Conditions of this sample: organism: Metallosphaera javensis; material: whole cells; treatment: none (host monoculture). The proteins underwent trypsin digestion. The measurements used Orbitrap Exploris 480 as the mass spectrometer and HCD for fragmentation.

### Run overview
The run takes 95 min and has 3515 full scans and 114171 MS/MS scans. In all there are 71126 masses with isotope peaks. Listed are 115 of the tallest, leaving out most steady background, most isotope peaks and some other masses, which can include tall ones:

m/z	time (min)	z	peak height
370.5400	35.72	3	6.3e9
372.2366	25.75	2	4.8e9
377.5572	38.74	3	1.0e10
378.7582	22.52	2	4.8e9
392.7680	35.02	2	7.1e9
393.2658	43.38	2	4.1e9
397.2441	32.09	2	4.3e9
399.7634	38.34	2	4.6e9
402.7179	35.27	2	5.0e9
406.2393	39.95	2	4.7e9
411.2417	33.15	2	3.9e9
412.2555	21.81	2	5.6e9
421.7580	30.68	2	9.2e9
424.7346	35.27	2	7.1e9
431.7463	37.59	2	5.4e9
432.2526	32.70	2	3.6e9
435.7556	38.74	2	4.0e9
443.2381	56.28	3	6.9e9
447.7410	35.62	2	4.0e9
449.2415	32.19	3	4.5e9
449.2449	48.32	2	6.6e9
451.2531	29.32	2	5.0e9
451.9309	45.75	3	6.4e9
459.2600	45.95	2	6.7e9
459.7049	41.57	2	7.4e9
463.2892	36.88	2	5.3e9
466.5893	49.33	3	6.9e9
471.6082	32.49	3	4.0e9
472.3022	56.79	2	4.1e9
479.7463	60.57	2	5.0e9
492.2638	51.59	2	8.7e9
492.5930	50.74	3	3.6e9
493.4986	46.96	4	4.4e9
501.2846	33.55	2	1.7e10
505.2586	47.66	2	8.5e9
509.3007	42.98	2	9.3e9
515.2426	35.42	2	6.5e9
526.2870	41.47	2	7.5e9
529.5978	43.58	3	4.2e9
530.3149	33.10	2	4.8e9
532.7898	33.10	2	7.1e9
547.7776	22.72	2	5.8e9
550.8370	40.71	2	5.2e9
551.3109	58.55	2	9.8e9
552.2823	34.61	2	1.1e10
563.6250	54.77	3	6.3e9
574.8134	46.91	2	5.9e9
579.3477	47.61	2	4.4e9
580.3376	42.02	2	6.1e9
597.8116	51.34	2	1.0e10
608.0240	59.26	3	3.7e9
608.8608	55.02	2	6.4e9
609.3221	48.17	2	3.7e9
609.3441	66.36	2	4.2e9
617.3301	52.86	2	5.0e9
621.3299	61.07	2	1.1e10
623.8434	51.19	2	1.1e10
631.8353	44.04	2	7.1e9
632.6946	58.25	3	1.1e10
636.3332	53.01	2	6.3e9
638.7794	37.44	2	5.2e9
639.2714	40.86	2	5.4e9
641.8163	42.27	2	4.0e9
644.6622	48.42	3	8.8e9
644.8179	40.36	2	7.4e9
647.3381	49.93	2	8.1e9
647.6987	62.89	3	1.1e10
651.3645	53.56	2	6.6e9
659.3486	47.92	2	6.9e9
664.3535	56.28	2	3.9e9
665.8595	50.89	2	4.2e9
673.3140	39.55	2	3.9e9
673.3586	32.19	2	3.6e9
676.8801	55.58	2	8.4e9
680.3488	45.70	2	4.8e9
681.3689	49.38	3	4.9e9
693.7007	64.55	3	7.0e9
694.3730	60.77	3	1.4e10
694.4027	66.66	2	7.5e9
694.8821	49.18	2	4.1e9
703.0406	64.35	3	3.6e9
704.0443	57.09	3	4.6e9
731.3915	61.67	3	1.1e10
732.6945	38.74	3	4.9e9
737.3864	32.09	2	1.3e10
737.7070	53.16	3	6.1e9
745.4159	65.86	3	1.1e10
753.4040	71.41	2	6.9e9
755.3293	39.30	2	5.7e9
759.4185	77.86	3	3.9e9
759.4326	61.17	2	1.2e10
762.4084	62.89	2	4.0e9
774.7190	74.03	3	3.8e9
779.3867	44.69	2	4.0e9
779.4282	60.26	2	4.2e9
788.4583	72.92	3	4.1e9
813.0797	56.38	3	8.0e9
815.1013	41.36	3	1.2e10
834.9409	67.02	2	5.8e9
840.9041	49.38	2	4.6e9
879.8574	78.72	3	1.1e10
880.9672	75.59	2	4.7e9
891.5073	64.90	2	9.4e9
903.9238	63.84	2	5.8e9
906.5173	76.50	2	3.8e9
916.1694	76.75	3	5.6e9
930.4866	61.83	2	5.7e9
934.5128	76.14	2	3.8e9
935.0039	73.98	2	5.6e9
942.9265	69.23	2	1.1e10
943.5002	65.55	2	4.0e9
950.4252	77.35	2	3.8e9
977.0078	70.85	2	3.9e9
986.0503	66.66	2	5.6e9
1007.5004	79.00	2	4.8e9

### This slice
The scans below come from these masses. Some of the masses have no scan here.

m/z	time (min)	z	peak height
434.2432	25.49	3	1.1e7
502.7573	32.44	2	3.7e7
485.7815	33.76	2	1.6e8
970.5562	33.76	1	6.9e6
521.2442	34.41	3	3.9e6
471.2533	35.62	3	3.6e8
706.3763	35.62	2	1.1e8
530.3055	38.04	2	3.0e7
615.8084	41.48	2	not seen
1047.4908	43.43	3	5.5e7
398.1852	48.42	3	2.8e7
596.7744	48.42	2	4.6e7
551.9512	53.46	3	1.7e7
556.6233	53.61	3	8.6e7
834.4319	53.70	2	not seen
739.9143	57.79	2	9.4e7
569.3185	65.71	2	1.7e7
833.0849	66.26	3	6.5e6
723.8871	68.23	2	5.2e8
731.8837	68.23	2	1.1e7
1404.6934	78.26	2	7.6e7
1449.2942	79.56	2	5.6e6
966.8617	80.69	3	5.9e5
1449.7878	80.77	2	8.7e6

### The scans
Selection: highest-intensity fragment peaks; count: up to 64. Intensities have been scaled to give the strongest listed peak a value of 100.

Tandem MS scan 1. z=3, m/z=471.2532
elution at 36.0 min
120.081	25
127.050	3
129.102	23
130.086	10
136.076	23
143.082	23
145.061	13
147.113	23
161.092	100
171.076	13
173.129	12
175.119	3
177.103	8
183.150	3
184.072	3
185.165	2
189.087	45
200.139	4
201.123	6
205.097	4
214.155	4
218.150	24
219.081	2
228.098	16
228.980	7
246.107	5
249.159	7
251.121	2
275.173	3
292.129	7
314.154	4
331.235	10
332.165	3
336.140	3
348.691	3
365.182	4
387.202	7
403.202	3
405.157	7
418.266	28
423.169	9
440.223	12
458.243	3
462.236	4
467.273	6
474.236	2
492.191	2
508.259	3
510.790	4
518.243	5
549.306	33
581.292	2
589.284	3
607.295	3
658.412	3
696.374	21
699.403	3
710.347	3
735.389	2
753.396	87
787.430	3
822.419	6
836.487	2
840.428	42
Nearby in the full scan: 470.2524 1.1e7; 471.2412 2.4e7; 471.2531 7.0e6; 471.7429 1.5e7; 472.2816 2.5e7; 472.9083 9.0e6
Peptide: YLDSPASK[Methyl]EFLK (unlikely, 30%); YLDSPASKE[Methyl]FLK (unlikely, 10%)
Annotated peaks under the best match: 120.081 [immonium F], 129.102 [y1-18], 130.086 [y1-17], 136.076 [immonium Y], 147.113 [y1], 249.159 [a2], 467.273 [y8^2], 510.790 [y9^2], 836.487 [y7]

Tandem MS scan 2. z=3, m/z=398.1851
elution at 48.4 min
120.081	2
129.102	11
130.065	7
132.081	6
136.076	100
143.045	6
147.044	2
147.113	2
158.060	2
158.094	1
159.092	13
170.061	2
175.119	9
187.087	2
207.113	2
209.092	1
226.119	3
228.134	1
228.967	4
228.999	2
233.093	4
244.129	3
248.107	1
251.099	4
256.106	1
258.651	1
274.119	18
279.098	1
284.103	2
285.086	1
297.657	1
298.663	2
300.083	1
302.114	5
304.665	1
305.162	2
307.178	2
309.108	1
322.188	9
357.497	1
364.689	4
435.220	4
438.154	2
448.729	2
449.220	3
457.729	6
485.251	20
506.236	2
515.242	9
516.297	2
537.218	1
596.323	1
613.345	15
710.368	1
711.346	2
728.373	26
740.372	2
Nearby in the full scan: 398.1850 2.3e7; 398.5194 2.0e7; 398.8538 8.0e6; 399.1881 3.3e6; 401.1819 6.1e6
Peptide: YDWDKYFR (confident, 99%)
Annotated peaks: 120.081 [immonium F], 136.076 [immonium Y], 158.094 [y1-17], 159.092 [immonium W], 175.119 [y1], 244.129 [DK internal], 251.099 [a2], 274.119 [DW-28 internal], 279.098 [b2], 298.663 [y4-17^2], 302.114 [DW internal], 305.162 [y2-17], 307.178 [y4^2], 322.188 [y2], 364.689 [y5^2], 448.729 [y6-18^2], 449.220 [y6-17^2], 457.729 [y6^2], 485.251 [y3], 506.236 [y7-18^2], 515.242 [y7^2], 596.323 [y4-17], 613.345 [y4], 710.368 [y5-18], 711.346 [y5-17], 728.373 [y5]

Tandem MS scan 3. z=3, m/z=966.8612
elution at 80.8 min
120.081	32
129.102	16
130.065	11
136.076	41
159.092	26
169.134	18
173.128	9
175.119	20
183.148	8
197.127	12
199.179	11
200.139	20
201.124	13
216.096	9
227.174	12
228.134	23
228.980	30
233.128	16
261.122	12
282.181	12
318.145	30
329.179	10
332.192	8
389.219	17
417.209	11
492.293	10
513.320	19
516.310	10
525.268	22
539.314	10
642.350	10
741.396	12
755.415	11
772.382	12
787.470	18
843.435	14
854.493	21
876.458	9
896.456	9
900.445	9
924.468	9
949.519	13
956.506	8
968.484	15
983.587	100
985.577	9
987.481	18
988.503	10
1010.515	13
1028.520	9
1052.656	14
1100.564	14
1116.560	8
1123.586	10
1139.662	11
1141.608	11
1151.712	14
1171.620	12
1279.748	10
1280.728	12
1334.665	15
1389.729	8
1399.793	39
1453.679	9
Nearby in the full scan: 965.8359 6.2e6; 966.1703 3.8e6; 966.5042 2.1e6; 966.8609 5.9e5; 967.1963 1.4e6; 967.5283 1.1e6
Peptide: NLN[Deamidated]GLDSLLSIVQMPYGVPVATVAIGGAK (likely, 80%)
Annotated peaks: 129.102 [y1-18], 136.076 [immonium Y], 200.139 [a2], 201.124 [y2-17], 228.134 [b2], 318.145 [PYG internal], 332.192 [y4], 417.209 [PYGV internal], 492.293 [y11^2], 516.310 [y6], 539.314 [PVATVA internal], 787.470 [y9], 924.468 [b9-17], 983.587 [y11], 1010.515 [b10-18], 1028.520 [b10], 1123.586 [b11-18], 1139.662 [y13], 1141.608 [b11], 1399.793 [y15]

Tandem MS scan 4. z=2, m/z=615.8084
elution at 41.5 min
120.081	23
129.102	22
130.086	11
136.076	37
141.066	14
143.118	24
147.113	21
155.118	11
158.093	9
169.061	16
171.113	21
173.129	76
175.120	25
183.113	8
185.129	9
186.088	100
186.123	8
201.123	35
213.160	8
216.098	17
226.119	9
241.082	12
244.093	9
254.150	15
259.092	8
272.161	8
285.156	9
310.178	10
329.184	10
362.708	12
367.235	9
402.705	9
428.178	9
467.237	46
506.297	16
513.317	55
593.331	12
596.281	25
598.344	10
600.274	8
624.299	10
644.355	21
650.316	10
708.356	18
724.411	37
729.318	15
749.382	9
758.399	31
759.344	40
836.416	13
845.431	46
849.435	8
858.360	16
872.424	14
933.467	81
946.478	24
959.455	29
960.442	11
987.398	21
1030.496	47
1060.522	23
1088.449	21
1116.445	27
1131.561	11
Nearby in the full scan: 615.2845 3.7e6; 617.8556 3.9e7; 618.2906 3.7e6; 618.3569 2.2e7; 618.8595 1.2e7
Peptide: SIASLYSNYGR (confident, 99%)
Annotated peaks: 136.076 [immonium Y], 158.093 [y1-17], 173.129 [a2], 175.120 [y1], 183.113 [b2-18], 201.123 [b2], 254.150 [b3-18], 272.161 [b3], 596.281 [y5], 759.344 [y6], 836.416 [b8], 872.424 [y7], 959.455 [y8], 1030.496 [y9]

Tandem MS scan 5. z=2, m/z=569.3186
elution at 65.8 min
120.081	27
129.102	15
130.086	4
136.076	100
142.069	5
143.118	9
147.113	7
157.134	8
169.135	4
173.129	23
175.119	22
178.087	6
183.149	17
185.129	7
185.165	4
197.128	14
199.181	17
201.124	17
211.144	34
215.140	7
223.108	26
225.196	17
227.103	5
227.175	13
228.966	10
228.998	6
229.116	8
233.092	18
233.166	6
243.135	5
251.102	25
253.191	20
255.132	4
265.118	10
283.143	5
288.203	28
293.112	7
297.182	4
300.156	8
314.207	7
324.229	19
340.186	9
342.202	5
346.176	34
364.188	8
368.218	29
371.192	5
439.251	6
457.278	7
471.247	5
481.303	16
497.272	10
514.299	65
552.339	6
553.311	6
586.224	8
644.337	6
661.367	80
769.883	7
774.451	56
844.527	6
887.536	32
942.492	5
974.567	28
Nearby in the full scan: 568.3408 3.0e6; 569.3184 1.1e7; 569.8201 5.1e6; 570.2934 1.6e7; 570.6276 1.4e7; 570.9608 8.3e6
Peptide: YSLLFPELR (confident, 99%)
Annotated peaks: 120.081 [immonium F], 136.076 [immonium Y], 173.129 [SL-28 internal], 175.119 [y1], 199.181 [LL-28 internal], 201.124 [SL internal], 215.140 [EL-28 internal], 223.108 [a2], 227.103 [PE internal], 227.175 [LL internal], 233.092 [b2-18], 243.135 [EL internal], 251.102 [b2], 288.203 [y2], 314.207 [SLL internal], 340.186 [PEL internal], 346.176 [b3-18], 364.188 [b3], 497.272 [y4-17], 514.299 [y4], 644.337 [y5-17], 661.367 [y5], 774.451 [y6], 887.536 [y7], 974.567 [y8]

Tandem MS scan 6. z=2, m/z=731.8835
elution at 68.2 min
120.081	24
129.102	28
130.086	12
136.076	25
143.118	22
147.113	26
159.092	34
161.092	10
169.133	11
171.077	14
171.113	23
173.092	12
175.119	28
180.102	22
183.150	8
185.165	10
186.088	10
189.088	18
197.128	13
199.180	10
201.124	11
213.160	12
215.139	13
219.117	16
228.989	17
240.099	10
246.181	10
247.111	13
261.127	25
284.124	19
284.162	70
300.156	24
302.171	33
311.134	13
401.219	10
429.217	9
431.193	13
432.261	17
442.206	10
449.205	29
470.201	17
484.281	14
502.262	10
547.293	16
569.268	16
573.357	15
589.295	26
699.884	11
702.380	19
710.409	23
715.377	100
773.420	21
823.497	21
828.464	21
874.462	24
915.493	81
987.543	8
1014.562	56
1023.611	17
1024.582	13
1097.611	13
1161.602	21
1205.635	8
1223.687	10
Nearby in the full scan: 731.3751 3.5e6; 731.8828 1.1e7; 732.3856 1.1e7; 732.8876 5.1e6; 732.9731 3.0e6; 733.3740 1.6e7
Peptide: STLM[Oxidation]VSLPADWVK (confident, 99%)
Annotated peaks: 129.102 [y1-18], 130.086 [y1-17], 147.113 [y1], 159.092 [immonium W], 161.092 [a2], 171.077 [b2-18], 189.088 [b2], 197.128 [TL-18 internal], 201.124 [SL internal], 215.139 [TL internal], 219.117 [M[Oxidation]V-28 internal], 246.181 [y2], 247.111 [M[Oxidation]V internal], 261.127 [LM[Oxidation] internal], 284.124 [PAD internal], 284.162 [b3-18], 302.171 [b3], 431.193 [b4-18], 432.261 [y3], 449.205 [b4], 470.201 [PADW internal], 547.293 [y4], 569.268 [PADWV internal], 699.884 [parent-64^2], 715.377 [y6], 828.464 [y7], 915.493 [y8], 1014.562 [y9], 1161.602 [y10]
Another precursor seems to contribute: IGEILGLHEDQLTALSTPER, charge 3, m/z 731.39; its peaks: 171.113 [b2], 175.119 [y1], 300.156 [b3], 502.262 [y4], 589.295 [y5], 702.380 [y6], 773.420 [y7], 874.462 [y8], 987.543 [y9]

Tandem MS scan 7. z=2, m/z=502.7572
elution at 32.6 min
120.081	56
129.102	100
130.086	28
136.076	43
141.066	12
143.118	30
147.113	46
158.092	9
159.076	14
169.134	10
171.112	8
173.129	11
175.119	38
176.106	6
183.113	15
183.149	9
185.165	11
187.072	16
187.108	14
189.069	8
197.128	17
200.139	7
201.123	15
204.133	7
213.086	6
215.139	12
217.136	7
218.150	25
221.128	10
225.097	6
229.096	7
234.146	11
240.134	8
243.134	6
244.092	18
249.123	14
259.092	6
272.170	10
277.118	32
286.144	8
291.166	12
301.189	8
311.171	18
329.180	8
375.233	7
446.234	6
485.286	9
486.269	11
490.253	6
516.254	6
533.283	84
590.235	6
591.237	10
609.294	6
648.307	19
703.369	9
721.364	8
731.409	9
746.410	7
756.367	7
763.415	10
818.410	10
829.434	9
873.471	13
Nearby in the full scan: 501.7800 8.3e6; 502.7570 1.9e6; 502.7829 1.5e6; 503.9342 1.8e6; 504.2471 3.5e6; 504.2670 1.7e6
Peptide: MGLNEELAK (probable, 90%)
Annotated peaks: 129.102 [y1-18], 130.086 [y1-17], 147.113 [y1], 189.069 [b2], 200.139 [y2-18], 201.123 [y2-17], 218.150 [y2], 703.369 [y6], 873.471 [y8]

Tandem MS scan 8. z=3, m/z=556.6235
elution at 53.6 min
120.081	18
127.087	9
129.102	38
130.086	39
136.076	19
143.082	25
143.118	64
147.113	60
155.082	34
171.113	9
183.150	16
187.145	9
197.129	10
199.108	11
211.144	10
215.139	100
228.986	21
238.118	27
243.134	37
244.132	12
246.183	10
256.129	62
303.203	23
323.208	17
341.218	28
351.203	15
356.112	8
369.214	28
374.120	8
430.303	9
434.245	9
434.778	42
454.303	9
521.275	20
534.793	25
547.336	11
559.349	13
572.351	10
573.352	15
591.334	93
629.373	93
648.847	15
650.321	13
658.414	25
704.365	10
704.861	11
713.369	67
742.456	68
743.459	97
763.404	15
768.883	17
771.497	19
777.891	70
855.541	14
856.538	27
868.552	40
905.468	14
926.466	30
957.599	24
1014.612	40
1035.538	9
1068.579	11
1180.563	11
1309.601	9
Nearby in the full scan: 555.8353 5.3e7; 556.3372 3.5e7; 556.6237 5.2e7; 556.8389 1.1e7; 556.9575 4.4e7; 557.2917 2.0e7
Peptide: LEEDIK[Methyl]YLESMGVK (probable, 90%)
Annotated peaks: 129.102 [y1-18], 130.086 [y1-17], 136.076 [immonium Y], 147.113 [y1], 215.139 [a2], 243.134 [b2], 246.183 [y2], 303.203 [y3], 356.112 [EED-18 internal], 374.120 [EED internal], 434.245 [y4], 521.275 [y5], 534.793 [y9^2], 591.334 [y10^2], 648.847 [y11^2], 650.321 [y6], 704.365 [y12-18^2], 704.861 [y12-17^2], 713.369 [y12^2], 763.404 [y7], 768.883 [y13-18^2], 777.891 [y13^2], 905.468 [b7], 926.466 [y8], 1068.579 [y9]

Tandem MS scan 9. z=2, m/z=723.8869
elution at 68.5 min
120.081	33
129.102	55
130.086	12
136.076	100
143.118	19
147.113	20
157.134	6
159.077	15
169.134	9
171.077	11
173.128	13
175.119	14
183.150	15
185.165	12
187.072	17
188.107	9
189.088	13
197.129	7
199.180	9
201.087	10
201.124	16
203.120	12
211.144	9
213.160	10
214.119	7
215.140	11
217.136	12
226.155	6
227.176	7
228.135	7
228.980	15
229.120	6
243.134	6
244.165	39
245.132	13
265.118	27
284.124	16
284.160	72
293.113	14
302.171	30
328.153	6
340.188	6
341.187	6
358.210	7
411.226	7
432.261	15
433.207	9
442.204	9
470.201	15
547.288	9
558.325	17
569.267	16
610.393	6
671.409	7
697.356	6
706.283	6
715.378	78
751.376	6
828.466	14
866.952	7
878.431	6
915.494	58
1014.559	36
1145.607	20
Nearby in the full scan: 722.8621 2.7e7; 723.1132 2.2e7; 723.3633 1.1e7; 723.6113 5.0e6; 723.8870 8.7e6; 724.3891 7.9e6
Compared with scan 6, this peptide measures about 15.99 Da lighter. The peaks in common include scan 6's b3, y1, y3, y4, y6, y7, y8 and y9. Shifted by that mass: that scan's y10 to 1145.607.
Peptide: STLMVSLPADWVK (confident, 99%)
Annotated peaks: 129.102 [y1-18], 130.086 [y1-17], 147.113 [y1], 171.077 [b2-18], 189.088 [b2], 284.124 [PAD internal], 284.160 [b3-18], 302.171 [b3], 432.261 [y3], 470.201 [PADW internal], 547.288 [y4], 715.378 [y6], 828.466 [y7], 915.494 [y8], 1014.559 [y9], 1145.607 [y10]

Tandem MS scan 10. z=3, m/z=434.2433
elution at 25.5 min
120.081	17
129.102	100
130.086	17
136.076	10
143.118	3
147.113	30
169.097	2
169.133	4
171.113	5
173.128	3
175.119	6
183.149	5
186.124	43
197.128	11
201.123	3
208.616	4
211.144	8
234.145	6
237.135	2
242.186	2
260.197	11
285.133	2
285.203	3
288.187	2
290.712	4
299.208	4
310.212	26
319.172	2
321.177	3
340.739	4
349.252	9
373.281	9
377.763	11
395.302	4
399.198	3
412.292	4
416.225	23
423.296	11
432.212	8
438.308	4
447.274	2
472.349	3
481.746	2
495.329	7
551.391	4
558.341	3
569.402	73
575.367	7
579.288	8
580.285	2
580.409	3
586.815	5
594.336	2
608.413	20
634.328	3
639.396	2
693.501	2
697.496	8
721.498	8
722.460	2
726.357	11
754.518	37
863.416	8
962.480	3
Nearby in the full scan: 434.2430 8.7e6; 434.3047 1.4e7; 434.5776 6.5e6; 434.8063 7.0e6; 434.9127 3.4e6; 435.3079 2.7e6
Peptide: KPLVHFYPGSR (confident, 99%)
Annotated peaks: 120.081 [immonium F], 136.076 [immonium Y], 175.119 [y1], 208.616 [y4^2], 211.144 [b4-17^2], 288.187 [b5^2], 310.212 [PLV internal], 319.172 [y3], 399.198 [y4-17], 416.225 [y4], 432.212 [y7^2], 438.308 [b4], 447.274 [PLVH internal], 481.746 [y8^2], 558.341 [b5-17], 575.367 [b5], 579.288 [y5], 586.815 [y10^2], 594.336 [PLVHF internal], 726.357 [y6], 863.416 [y7], 962.480 [y8]
Another precursor seems to contribute: LGKPVLLK, charge 2, m/z 434.30; its peaks: 147.113 [y1], 171.113 [b2], 260.197 [y2], 299.208 [b3], 373.281 [y3], 472.349 [y4], 495.329 [b5], 569.402 [y5], 608.413 [b6], 697.496 [y6], 721.498 [b7], 754.518 [y7]

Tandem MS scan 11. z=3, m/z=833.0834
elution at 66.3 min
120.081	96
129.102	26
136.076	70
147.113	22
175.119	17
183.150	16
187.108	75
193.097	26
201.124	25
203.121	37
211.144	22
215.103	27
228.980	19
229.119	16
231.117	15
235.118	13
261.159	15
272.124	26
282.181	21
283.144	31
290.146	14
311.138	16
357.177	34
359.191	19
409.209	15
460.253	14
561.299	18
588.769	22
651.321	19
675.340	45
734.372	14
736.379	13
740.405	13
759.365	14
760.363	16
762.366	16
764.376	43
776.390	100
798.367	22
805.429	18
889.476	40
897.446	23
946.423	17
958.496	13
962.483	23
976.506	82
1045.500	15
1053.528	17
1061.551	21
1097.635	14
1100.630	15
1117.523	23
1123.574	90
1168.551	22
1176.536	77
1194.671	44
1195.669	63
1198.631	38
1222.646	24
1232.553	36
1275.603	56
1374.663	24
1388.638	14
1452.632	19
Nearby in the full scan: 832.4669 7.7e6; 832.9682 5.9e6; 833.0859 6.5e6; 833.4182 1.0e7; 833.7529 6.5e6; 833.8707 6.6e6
Peptide: MVDAPHLPEGEVVFSITNTGIRD (confident, 99%)
Annotated peaks: 120.081 [immonium F], 183.150 [LP-28 internal], 187.108 [VD-28 internal], 201.124 [SI internal], 203.121 [a2], 211.144 [LP internal], 215.103 [VD internal], 229.119 [EV internal], 231.117 [b2], 235.118 [PH internal], 290.146 [y2], 460.253 [y4], 561.299 [y5], 588.769 [b11^2], 675.340 [y6], 736.379 [a7], 759.365 [y7-17], 764.376 [b7], 776.390 [y7], 889.476 [y8], 958.496 [y9-18], 976.506 [y9], 1123.574 [y10], 1176.536 [b11], 1222.646 [y11], 1275.603 [b12], 1374.663 [b13]

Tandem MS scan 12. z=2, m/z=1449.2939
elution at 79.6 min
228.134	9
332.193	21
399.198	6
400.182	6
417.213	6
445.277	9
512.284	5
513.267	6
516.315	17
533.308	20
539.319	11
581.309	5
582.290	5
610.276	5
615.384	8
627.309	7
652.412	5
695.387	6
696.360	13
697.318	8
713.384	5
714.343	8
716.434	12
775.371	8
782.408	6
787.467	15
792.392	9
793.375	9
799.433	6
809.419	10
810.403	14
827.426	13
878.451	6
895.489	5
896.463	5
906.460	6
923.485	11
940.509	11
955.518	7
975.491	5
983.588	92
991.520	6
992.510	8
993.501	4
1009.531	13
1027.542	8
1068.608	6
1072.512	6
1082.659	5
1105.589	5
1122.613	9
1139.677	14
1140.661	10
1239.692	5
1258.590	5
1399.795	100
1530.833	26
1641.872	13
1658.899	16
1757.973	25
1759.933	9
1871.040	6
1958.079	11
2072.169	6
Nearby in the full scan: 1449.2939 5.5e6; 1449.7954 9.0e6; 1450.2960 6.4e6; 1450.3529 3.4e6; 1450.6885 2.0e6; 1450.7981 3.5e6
Peptide: NLNGLDSLLSIVQMPYGVPVATVAIGGAK (confident, 99%)
Annotated peaks: 228.134 [b2], 332.193 [y4], 399.198 [b4], 400.182 [NGLD internal], 417.213 [PYGV internal], 445.277 [y5], 512.284 [b5], 516.315 [y6], 539.319 [PVATVA internal], 615.384 [y7], 627.309 [b6], 697.318 [b7-17], 714.343 [b7], 716.434 [y8], 787.467 [y9], 799.433 [a8], 809.419 [b8-18], 810.403 [b8-17], 827.426 [b8], 923.485 [b9-17], 940.509 [b9], 983.588 [y11], 1009.531 [b10-18], 1027.542 [b10], 1082.659 [y12], 1122.613 [b11-18], 1139.677 [y13], 1239.692 [b12], 1399.795 [y15], 1530.833 [y16], 1641.872 [y17-17], 1658.899 [y17], 1757.973 [y18], 1871.040 [y19], 1958.079 [y20]

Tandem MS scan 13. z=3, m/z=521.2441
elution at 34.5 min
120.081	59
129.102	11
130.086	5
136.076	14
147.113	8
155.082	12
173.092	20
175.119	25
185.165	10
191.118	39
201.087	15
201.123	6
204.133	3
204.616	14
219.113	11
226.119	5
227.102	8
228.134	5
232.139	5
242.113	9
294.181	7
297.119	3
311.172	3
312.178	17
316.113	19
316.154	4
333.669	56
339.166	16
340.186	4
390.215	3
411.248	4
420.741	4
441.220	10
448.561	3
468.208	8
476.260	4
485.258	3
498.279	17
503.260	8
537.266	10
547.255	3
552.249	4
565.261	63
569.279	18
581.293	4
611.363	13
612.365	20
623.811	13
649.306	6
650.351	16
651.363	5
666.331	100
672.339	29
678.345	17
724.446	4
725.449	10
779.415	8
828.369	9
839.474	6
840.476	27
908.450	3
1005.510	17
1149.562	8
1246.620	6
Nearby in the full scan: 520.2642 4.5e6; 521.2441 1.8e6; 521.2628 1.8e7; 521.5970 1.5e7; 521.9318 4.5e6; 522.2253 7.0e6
Peptide: no peptide assigned
Seems to contain ions of: AFPPGSPEIPQEHR, charge 3, m/z 521.26; its peaks: 175.119 [y1], 219.113 [b2], 312.178 [y2], 441.220 [y3], 569.279 [y4], 666.331 [y5], 779.415 [y6], 1005.510 [y8], 1149.562 [y10], 1246.620 [y11]

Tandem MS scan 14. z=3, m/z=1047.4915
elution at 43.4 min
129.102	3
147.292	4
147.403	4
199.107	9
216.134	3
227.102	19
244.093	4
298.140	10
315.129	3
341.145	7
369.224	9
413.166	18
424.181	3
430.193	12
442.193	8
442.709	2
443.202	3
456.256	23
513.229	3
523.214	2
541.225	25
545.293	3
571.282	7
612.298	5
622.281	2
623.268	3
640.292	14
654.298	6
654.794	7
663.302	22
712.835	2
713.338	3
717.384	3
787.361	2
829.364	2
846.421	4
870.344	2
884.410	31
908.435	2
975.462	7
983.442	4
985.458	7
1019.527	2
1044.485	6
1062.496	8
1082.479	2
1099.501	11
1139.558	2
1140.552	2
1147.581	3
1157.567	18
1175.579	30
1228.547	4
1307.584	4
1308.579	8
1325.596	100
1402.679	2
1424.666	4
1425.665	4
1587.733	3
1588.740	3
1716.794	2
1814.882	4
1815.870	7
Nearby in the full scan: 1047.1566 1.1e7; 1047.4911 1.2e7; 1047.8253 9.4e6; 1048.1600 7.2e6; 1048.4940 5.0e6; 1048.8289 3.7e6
Peptide: SKISESAE[Methyl]ESIPEADQVPE[Methyl]TTPTDDSPPR (possible, 50%); SKISE[Methyl]SAEESIPEADQVPE[Methyl]TTPTDDSPPR (unlikely, 20%)
Annotated peaks under the best match: 199.107 [b2-17], 216.134 [b2], 298.140 [PEA internal], 315.129 [ADQ internal], 369.224 [y3], 413.166 [PEAD internal], 442.709 [y8^2], 456.256 [y4], 541.225 [PEADQ internal], 545.293 [b5], 571.282 [y5], 640.292 [PEADQV internal], 787.361 [y7], 846.421 [b8], 884.410 [y8], 975.462 [b9], 985.458 [y9], 1044.485 [b10-18], 1062.496 [b10], 1147.581 [a11], 1157.567 [b11-18], 1175.579 [b11], 1587.733 [b15], 1588.740 [b15 isotope]

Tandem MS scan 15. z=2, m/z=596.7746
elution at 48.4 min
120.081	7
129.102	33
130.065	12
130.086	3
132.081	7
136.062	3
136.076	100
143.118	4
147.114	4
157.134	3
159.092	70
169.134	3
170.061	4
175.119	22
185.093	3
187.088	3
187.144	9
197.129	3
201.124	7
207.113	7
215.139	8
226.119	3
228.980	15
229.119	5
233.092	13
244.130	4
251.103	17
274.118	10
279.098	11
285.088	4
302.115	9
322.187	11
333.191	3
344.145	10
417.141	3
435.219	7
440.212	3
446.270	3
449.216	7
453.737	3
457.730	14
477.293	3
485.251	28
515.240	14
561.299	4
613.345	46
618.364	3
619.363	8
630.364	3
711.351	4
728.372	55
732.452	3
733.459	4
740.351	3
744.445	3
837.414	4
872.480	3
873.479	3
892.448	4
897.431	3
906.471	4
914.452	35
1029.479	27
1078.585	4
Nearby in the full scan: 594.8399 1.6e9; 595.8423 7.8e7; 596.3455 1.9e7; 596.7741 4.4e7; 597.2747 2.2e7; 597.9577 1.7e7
The same neutral mass as scan 2, in a different charge state and at about the same time. Recurring here: that scan's b2, y1, y2, y3, y4, y5, y6^2 and y7^2.
Peptide: YDWDKYFR (confident, 99%)
Annotated peaks: 120.081 [immonium F], 136.076 [immonium Y], 159.092 [immonium W], 175.119 [y1], 244.130 [DK internal], 251.103 [a2], 274.118 [DW-28 internal], 279.098 [b2], 302.115 [DW internal], 322.187 [y2], 417.141 [DWD internal], 449.216 [y6-17^2], 457.730 [y6^2], 485.251 [y3], 515.240 [y7^2], 613.345 [y4], 711.351 [y5-17], 728.372 [y5], 897.431 [y6-17], 914.452 [y6], 1029.479 [y7]

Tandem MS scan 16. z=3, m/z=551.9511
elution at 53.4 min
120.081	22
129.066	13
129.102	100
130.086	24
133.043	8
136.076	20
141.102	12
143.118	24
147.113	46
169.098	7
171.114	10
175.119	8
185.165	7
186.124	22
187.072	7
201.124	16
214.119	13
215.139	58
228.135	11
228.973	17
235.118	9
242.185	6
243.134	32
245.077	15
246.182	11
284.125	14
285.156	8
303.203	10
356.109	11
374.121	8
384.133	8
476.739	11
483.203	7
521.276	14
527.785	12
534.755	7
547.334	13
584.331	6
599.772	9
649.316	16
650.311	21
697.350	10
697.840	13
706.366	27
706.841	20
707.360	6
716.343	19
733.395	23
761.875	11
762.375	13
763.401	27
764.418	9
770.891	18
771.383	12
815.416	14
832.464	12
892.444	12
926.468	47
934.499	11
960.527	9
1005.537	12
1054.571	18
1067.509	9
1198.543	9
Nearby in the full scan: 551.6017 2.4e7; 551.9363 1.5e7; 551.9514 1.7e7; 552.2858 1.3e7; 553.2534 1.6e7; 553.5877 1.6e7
Against scan 8, the neutral mass is about 14.02 Da lighter. The peaks in common include scan 8's b2, y1, y2, y3, y5, y6, y7 and y8. Shifted by that mass, divided by the ion's charge: scan 8's y9 to 1054.571, y9^2 to 527.785, y10^2 to 584.331, y12^2 to 706.366, y13^2 to 770.891.
Peptide: LEEDIKYLESMGVK (confident, 99%)
Annotated peaks: 129.102 [y1-18], 130.086 [y1-17], 136.076 [immonium Y], 147.113 [y1], 215.139 [a2], 242.185 [IK internal], 243.134 [b2], 245.077 [ED internal], 246.182 [y2], 303.203 [y3], 356.109 [EED-18 internal], 374.121 [EED internal], 521.276 [y5], 527.785 [y9^2], 584.331 [y10^2], 650.311 [y6], 697.350 [y12-18^2], 697.840 [y12-17^2], 706.366 [y12^2], 761.875 [y13-18^2], 762.375 [y13-17^2], 763.401 [y7], 770.891 [y13^2], 926.468 [y8], 1054.571 [y9]

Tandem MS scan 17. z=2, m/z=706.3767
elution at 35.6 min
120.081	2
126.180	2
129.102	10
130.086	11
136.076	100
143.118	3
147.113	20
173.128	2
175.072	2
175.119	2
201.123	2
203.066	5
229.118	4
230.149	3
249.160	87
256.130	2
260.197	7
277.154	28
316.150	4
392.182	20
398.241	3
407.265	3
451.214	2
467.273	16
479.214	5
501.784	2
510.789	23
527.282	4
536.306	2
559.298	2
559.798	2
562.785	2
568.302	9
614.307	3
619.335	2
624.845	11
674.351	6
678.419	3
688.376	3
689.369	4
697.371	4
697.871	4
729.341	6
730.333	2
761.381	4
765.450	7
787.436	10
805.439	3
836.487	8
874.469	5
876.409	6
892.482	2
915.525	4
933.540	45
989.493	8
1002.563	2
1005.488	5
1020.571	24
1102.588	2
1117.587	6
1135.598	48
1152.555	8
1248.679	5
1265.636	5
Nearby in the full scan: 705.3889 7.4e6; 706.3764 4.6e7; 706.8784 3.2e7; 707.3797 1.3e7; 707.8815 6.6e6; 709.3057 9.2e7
Peptide: YLDSPASK[Methyl]EFLK (probable, 85%)
Annotated peaks: 120.081 [immonium F], 129.102 [y1-18], 130.086 [y1-17], 136.076 [immonium Y], 147.113 [y1], 175.072 [DS-28 internal], 201.123 [LD-28 internal], 203.066 [DS internal], 229.118 [LD internal], 230.149 [SK[Methyl] internal], 249.160 [a2], 256.130 [SPA internal], 260.197 [y2], 277.154 [b2], 316.150 [LDS internal], 392.182 [b3], 398.241 [PASK[Methyl] internal], 407.265 [y3], 467.273 [y8^2], 479.214 [b4], 501.784 [y9-18^2], 510.789 [y9^2], 527.282 [PASK[Methyl]E internal], 536.306 [y4], 559.298 [y10-18^2], 559.798 [y10-18^2 isotope], 568.302 [y10^2], 624.845 [y11^2], 674.351 [PASK[Methyl]EF internal], 678.419 [y5], 697.371 [parent-18^2], 697.871 [parent-18^2 isotope], 765.450 [y6], 836.487 [y7], 915.525 [y8-18], 933.540 [y8], 1002.563 [y9-18], 1005.488 [b9], 1020.571 [y9], 1117.587 [y10-18], 1135.598 [y10], 1152.555 [b10], 1248.679 [y11], 1265.636 [b11]

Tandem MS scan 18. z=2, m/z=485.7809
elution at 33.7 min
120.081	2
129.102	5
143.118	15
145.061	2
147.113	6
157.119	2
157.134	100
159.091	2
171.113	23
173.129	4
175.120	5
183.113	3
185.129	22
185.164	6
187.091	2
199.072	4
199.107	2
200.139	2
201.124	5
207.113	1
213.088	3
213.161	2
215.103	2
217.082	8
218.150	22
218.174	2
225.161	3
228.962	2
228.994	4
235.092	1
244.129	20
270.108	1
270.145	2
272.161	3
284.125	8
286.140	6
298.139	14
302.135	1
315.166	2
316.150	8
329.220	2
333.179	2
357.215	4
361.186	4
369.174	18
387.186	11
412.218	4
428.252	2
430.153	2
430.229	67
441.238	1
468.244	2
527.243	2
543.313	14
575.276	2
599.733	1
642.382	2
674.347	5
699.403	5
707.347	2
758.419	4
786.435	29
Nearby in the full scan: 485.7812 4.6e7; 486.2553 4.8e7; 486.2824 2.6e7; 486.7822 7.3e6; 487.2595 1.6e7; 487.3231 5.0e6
Peptide: AISGVIPDAK (confident, 99%)
Annotated peaks: 129.102 [y1-18], 145.061 [SG internal], 147.113 [y1], 157.134 [a2], 185.129 [b2], 185.164 [VI-28 internal], 200.139 [y2-18], 201.124 [y2-17], 213.088 [PD internal], 213.161 [VI internal], 218.150 [y2], 244.129 [SGV internal], 272.161 [b3], 284.125 [PDA internal], 315.166 [y3-18], 316.150 [y3-17], 333.179 [y3], 357.215 [ISGV internal], 412.218 [y4-18], 428.252 [b5], 430.229 [y4], 543.313 [y5], 642.382 [y6], 699.403 [y7], 786.435 [y8]

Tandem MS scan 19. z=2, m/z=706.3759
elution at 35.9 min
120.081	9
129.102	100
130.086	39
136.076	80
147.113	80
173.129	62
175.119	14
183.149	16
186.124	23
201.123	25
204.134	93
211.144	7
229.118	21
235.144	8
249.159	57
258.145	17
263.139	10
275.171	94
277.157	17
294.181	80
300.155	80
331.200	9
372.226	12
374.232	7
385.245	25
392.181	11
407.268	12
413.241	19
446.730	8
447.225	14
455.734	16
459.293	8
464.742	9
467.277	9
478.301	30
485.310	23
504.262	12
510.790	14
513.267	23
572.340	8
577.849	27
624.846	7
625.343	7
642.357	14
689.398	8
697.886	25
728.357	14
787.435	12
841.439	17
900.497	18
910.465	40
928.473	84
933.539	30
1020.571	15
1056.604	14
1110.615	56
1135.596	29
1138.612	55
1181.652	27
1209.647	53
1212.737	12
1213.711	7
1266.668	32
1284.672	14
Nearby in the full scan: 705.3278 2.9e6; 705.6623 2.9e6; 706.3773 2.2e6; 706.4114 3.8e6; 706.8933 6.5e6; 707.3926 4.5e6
Same precursor as scan 17 and at about the same time. Shared peaks include scan 17's y1, y3, y8, y8^2, y9, y9^2, y10 and y11^2.
Peptide: YLDSPASK[Methyl]EFLK (likely, 65%); YLDSPASKE[Methyl]FLK (unlikely, 20%)
Annotated peaks under the best match: 120.081 [immonium F], 129.102 [y1-18], 130.086 [y1-17], 136.076 [immonium Y], 147.113 [y1], 249.159 [a2], 277.157 [b2], 392.181 [b3], 407.268 [y3], 467.277 [y8^2], 510.790 [y9^2], 624.846 [y11^2], 625.343 [y11^2 isotope], 933.539 [y8], 1020.571 [y9], 1135.596 [y10]

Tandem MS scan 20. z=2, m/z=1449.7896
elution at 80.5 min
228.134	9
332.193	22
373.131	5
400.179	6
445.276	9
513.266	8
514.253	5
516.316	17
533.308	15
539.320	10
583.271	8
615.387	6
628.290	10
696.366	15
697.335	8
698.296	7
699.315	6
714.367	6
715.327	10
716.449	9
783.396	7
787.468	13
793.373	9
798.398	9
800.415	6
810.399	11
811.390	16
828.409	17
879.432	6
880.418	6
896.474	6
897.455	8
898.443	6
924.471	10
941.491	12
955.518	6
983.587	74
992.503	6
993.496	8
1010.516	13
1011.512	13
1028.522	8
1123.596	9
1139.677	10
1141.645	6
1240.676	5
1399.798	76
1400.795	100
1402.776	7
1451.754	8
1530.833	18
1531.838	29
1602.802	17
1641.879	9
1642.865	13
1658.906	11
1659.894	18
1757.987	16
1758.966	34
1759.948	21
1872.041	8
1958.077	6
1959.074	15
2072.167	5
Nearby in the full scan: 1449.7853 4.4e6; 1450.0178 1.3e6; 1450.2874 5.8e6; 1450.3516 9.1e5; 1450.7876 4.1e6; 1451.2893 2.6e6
Against scan 12, this peptide measures about 0.99 Da heavier. Recurring here: that scan's y7, y9, y11, y13, y15, y16, y17 and y20. Shifted by that mass: that scan's b4 to 400.179, b5 to 513.266, b6 to 628.290, b7 to 715.327, b8 to 828.409.
Peptide: NLN[Deamidated]GLDSLLSIVQMPYGVPVATVAIGGAK (probable, 95%)
Annotated peaks: 228.134 [b2], 332.193 [y4], 400.179 [b4], 445.276 [y5], 513.266 [b5], 516.316 [y6], 539.320 [PVATVA internal], 615.387 [y7], 628.290 [b6], 698.296 [b7-17], 715.327 [b7], 787.468 [y9], 800.415 [a8], 810.399 [b8-18], 811.390 [b8-17], 828.409 [b8], 924.471 [b9-17], 941.491 [b9], 983.587 [y11], 1010.516 [b10-18], 1011.512 [b10-18 isotope], 1028.522 [b10], 1123.596 [b11-18], 1139.677 [y13], 1240.676 [b12], 1399.798 [y15], 1400.795 [y15 isotope], 1530.833 [y16], 1531.838 [y16 isotope], 1641.879 [y17-17], 1658.906 [y17], 1958.077 [y20]

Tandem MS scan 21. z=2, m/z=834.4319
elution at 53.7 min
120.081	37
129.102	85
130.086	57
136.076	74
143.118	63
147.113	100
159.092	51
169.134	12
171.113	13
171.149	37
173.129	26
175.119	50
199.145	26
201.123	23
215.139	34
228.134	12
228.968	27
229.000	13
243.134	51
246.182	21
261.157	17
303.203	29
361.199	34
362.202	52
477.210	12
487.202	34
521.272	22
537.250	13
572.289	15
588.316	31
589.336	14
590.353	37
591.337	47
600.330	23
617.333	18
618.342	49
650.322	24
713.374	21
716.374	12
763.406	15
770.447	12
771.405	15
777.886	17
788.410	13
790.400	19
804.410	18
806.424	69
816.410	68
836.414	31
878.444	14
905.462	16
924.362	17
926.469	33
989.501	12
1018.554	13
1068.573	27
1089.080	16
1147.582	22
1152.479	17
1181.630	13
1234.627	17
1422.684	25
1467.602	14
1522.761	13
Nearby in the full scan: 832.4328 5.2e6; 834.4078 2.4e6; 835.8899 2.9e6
The same neutral mass as scan 8, at another charge and at about the same time. Recurring here: that scan's y5, y6, y7, y8, y9, y10^2, y12^2 and y13^2.
Peptide: LEEDIK[Methyl]YLESMGVK (probable, 90%)
Annotated peaks: 129.102 [y1-18], 130.086 [y1-17], 136.076 [immonium Y], 147.113 [y1], 215.139 [a2], 243.134 [b2], 246.182 [y2], 303.203 [y3], 487.202 [b4], 521.272 [y5], 591.337 [y10^2], 650.322 [y6], 713.374 [y12^2], 763.406 [y7], 777.886 [y13^2], 905.462 [b7], 926.469 [y8], 1018.554 [b8], 1068.573 [y9], 1147.582 [b9], 1234.627 [b10], 1422.684 [b12]

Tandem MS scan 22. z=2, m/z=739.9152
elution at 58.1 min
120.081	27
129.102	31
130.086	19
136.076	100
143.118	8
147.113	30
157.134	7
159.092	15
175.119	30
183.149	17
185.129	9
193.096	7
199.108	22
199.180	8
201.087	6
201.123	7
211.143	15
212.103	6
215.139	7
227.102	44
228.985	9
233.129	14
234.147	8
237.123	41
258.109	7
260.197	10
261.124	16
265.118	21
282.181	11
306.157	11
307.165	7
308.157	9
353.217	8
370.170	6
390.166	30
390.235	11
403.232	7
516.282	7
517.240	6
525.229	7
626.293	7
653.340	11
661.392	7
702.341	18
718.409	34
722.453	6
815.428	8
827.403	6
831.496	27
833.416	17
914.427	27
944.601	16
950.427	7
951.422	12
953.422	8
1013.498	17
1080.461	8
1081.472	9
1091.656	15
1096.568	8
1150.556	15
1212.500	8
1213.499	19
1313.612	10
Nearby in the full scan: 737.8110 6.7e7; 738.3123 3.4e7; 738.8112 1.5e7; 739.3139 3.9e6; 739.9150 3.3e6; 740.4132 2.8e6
Peptide: AGTSAFLIGGTLGVSK (probable, 90%)
Annotated peaks: 120.081 [immonium F], 129.102 [y1-18], 130.086 [y1-17], 147.113 [y1], 212.103 [b3-18], 234.147 [y2], 370.170 [b5-18], 390.235 [y4], 517.240 [b6-18], 661.392 [y7], 718.409 [y8], 831.496 [y9], 1091.656 [y11]

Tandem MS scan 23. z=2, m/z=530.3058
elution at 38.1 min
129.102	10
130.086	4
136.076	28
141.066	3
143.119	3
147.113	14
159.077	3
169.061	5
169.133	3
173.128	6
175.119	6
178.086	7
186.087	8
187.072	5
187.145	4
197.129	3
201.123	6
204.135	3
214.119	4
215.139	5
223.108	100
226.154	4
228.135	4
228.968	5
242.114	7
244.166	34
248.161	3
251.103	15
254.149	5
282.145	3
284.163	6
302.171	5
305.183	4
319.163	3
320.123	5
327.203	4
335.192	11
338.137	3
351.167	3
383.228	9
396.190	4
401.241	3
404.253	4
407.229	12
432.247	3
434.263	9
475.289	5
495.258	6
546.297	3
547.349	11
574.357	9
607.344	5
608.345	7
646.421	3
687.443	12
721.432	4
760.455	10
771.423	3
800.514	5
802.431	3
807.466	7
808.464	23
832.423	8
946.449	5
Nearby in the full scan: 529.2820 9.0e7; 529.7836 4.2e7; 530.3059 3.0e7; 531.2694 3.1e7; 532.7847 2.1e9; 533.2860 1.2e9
Peptide: EGINVIVSTK (confident, 99%)
Annotated peaks: 129.102 [y1-18], 130.086 [y1-17], 147.113 [y1], 159.077 [a2], 169.061 [b2-18], 187.072 [b2], 248.161 [y2], 282.145 [b3-18], 335.192 [y3], 396.190 [b4-18], 434.263 [y4], 495.258 [b5-18], 547.349 [y5], 608.345 [b6-18], 646.421 [y6], 760.455 [y7]
Another precursor seems to contribute: SYSLTVYPK, charge 2, m/z 529.28; its peaks: 244.166 [y2], 251.103 [b2], 338.137 [b3], 407.229 [y3], 607.344 [y5], 807.466 [y7]

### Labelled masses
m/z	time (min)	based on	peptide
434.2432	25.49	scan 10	KPLVHFYPGSR
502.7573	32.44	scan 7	MGLNEELAK
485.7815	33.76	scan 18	AISGVIPDAK
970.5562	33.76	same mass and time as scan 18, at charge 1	AISGVIPDAK
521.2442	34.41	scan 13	not assigned
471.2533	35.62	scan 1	YLDSPASK[Methyl]EFLK (only a guess)
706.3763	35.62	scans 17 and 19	YLDSPASK[Methyl]EFLK
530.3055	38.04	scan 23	EGINVIVSTK
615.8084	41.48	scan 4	SIASLYSNYGR
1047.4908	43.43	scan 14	SKISESAE[Methyl]ESIPEADQVPE[Methyl]TTPTDDSPPR (uncertain)
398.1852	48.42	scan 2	YDWDKYFR
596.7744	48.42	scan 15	YDWDKYFR
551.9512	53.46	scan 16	LEEDIKYLESMGVK
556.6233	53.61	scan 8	LEEDIK[Methyl]YLESMGVK
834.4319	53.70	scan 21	LEEDIK[Methyl]YLESMGVK
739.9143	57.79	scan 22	AGTSAFLIGGTLGVSK
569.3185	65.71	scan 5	YSLLFPELR
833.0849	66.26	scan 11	MVDAPHLPEGEVVFSITNTGIRD
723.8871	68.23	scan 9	STLMVSLPADWVK
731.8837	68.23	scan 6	STLM[Oxidation]VSLPADWVK
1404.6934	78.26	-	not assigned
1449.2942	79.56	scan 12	NLNGLDSLLSIVQMPYGVPVATVAIGGAK
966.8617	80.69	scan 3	NLN[Deamidated]GLDSLLSIVQMPYGVPVATVAIGGAK (uncertain)
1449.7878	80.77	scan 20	NLN[Deamidated]GLDSLLSIVQMPYGVPVATVAIGGAK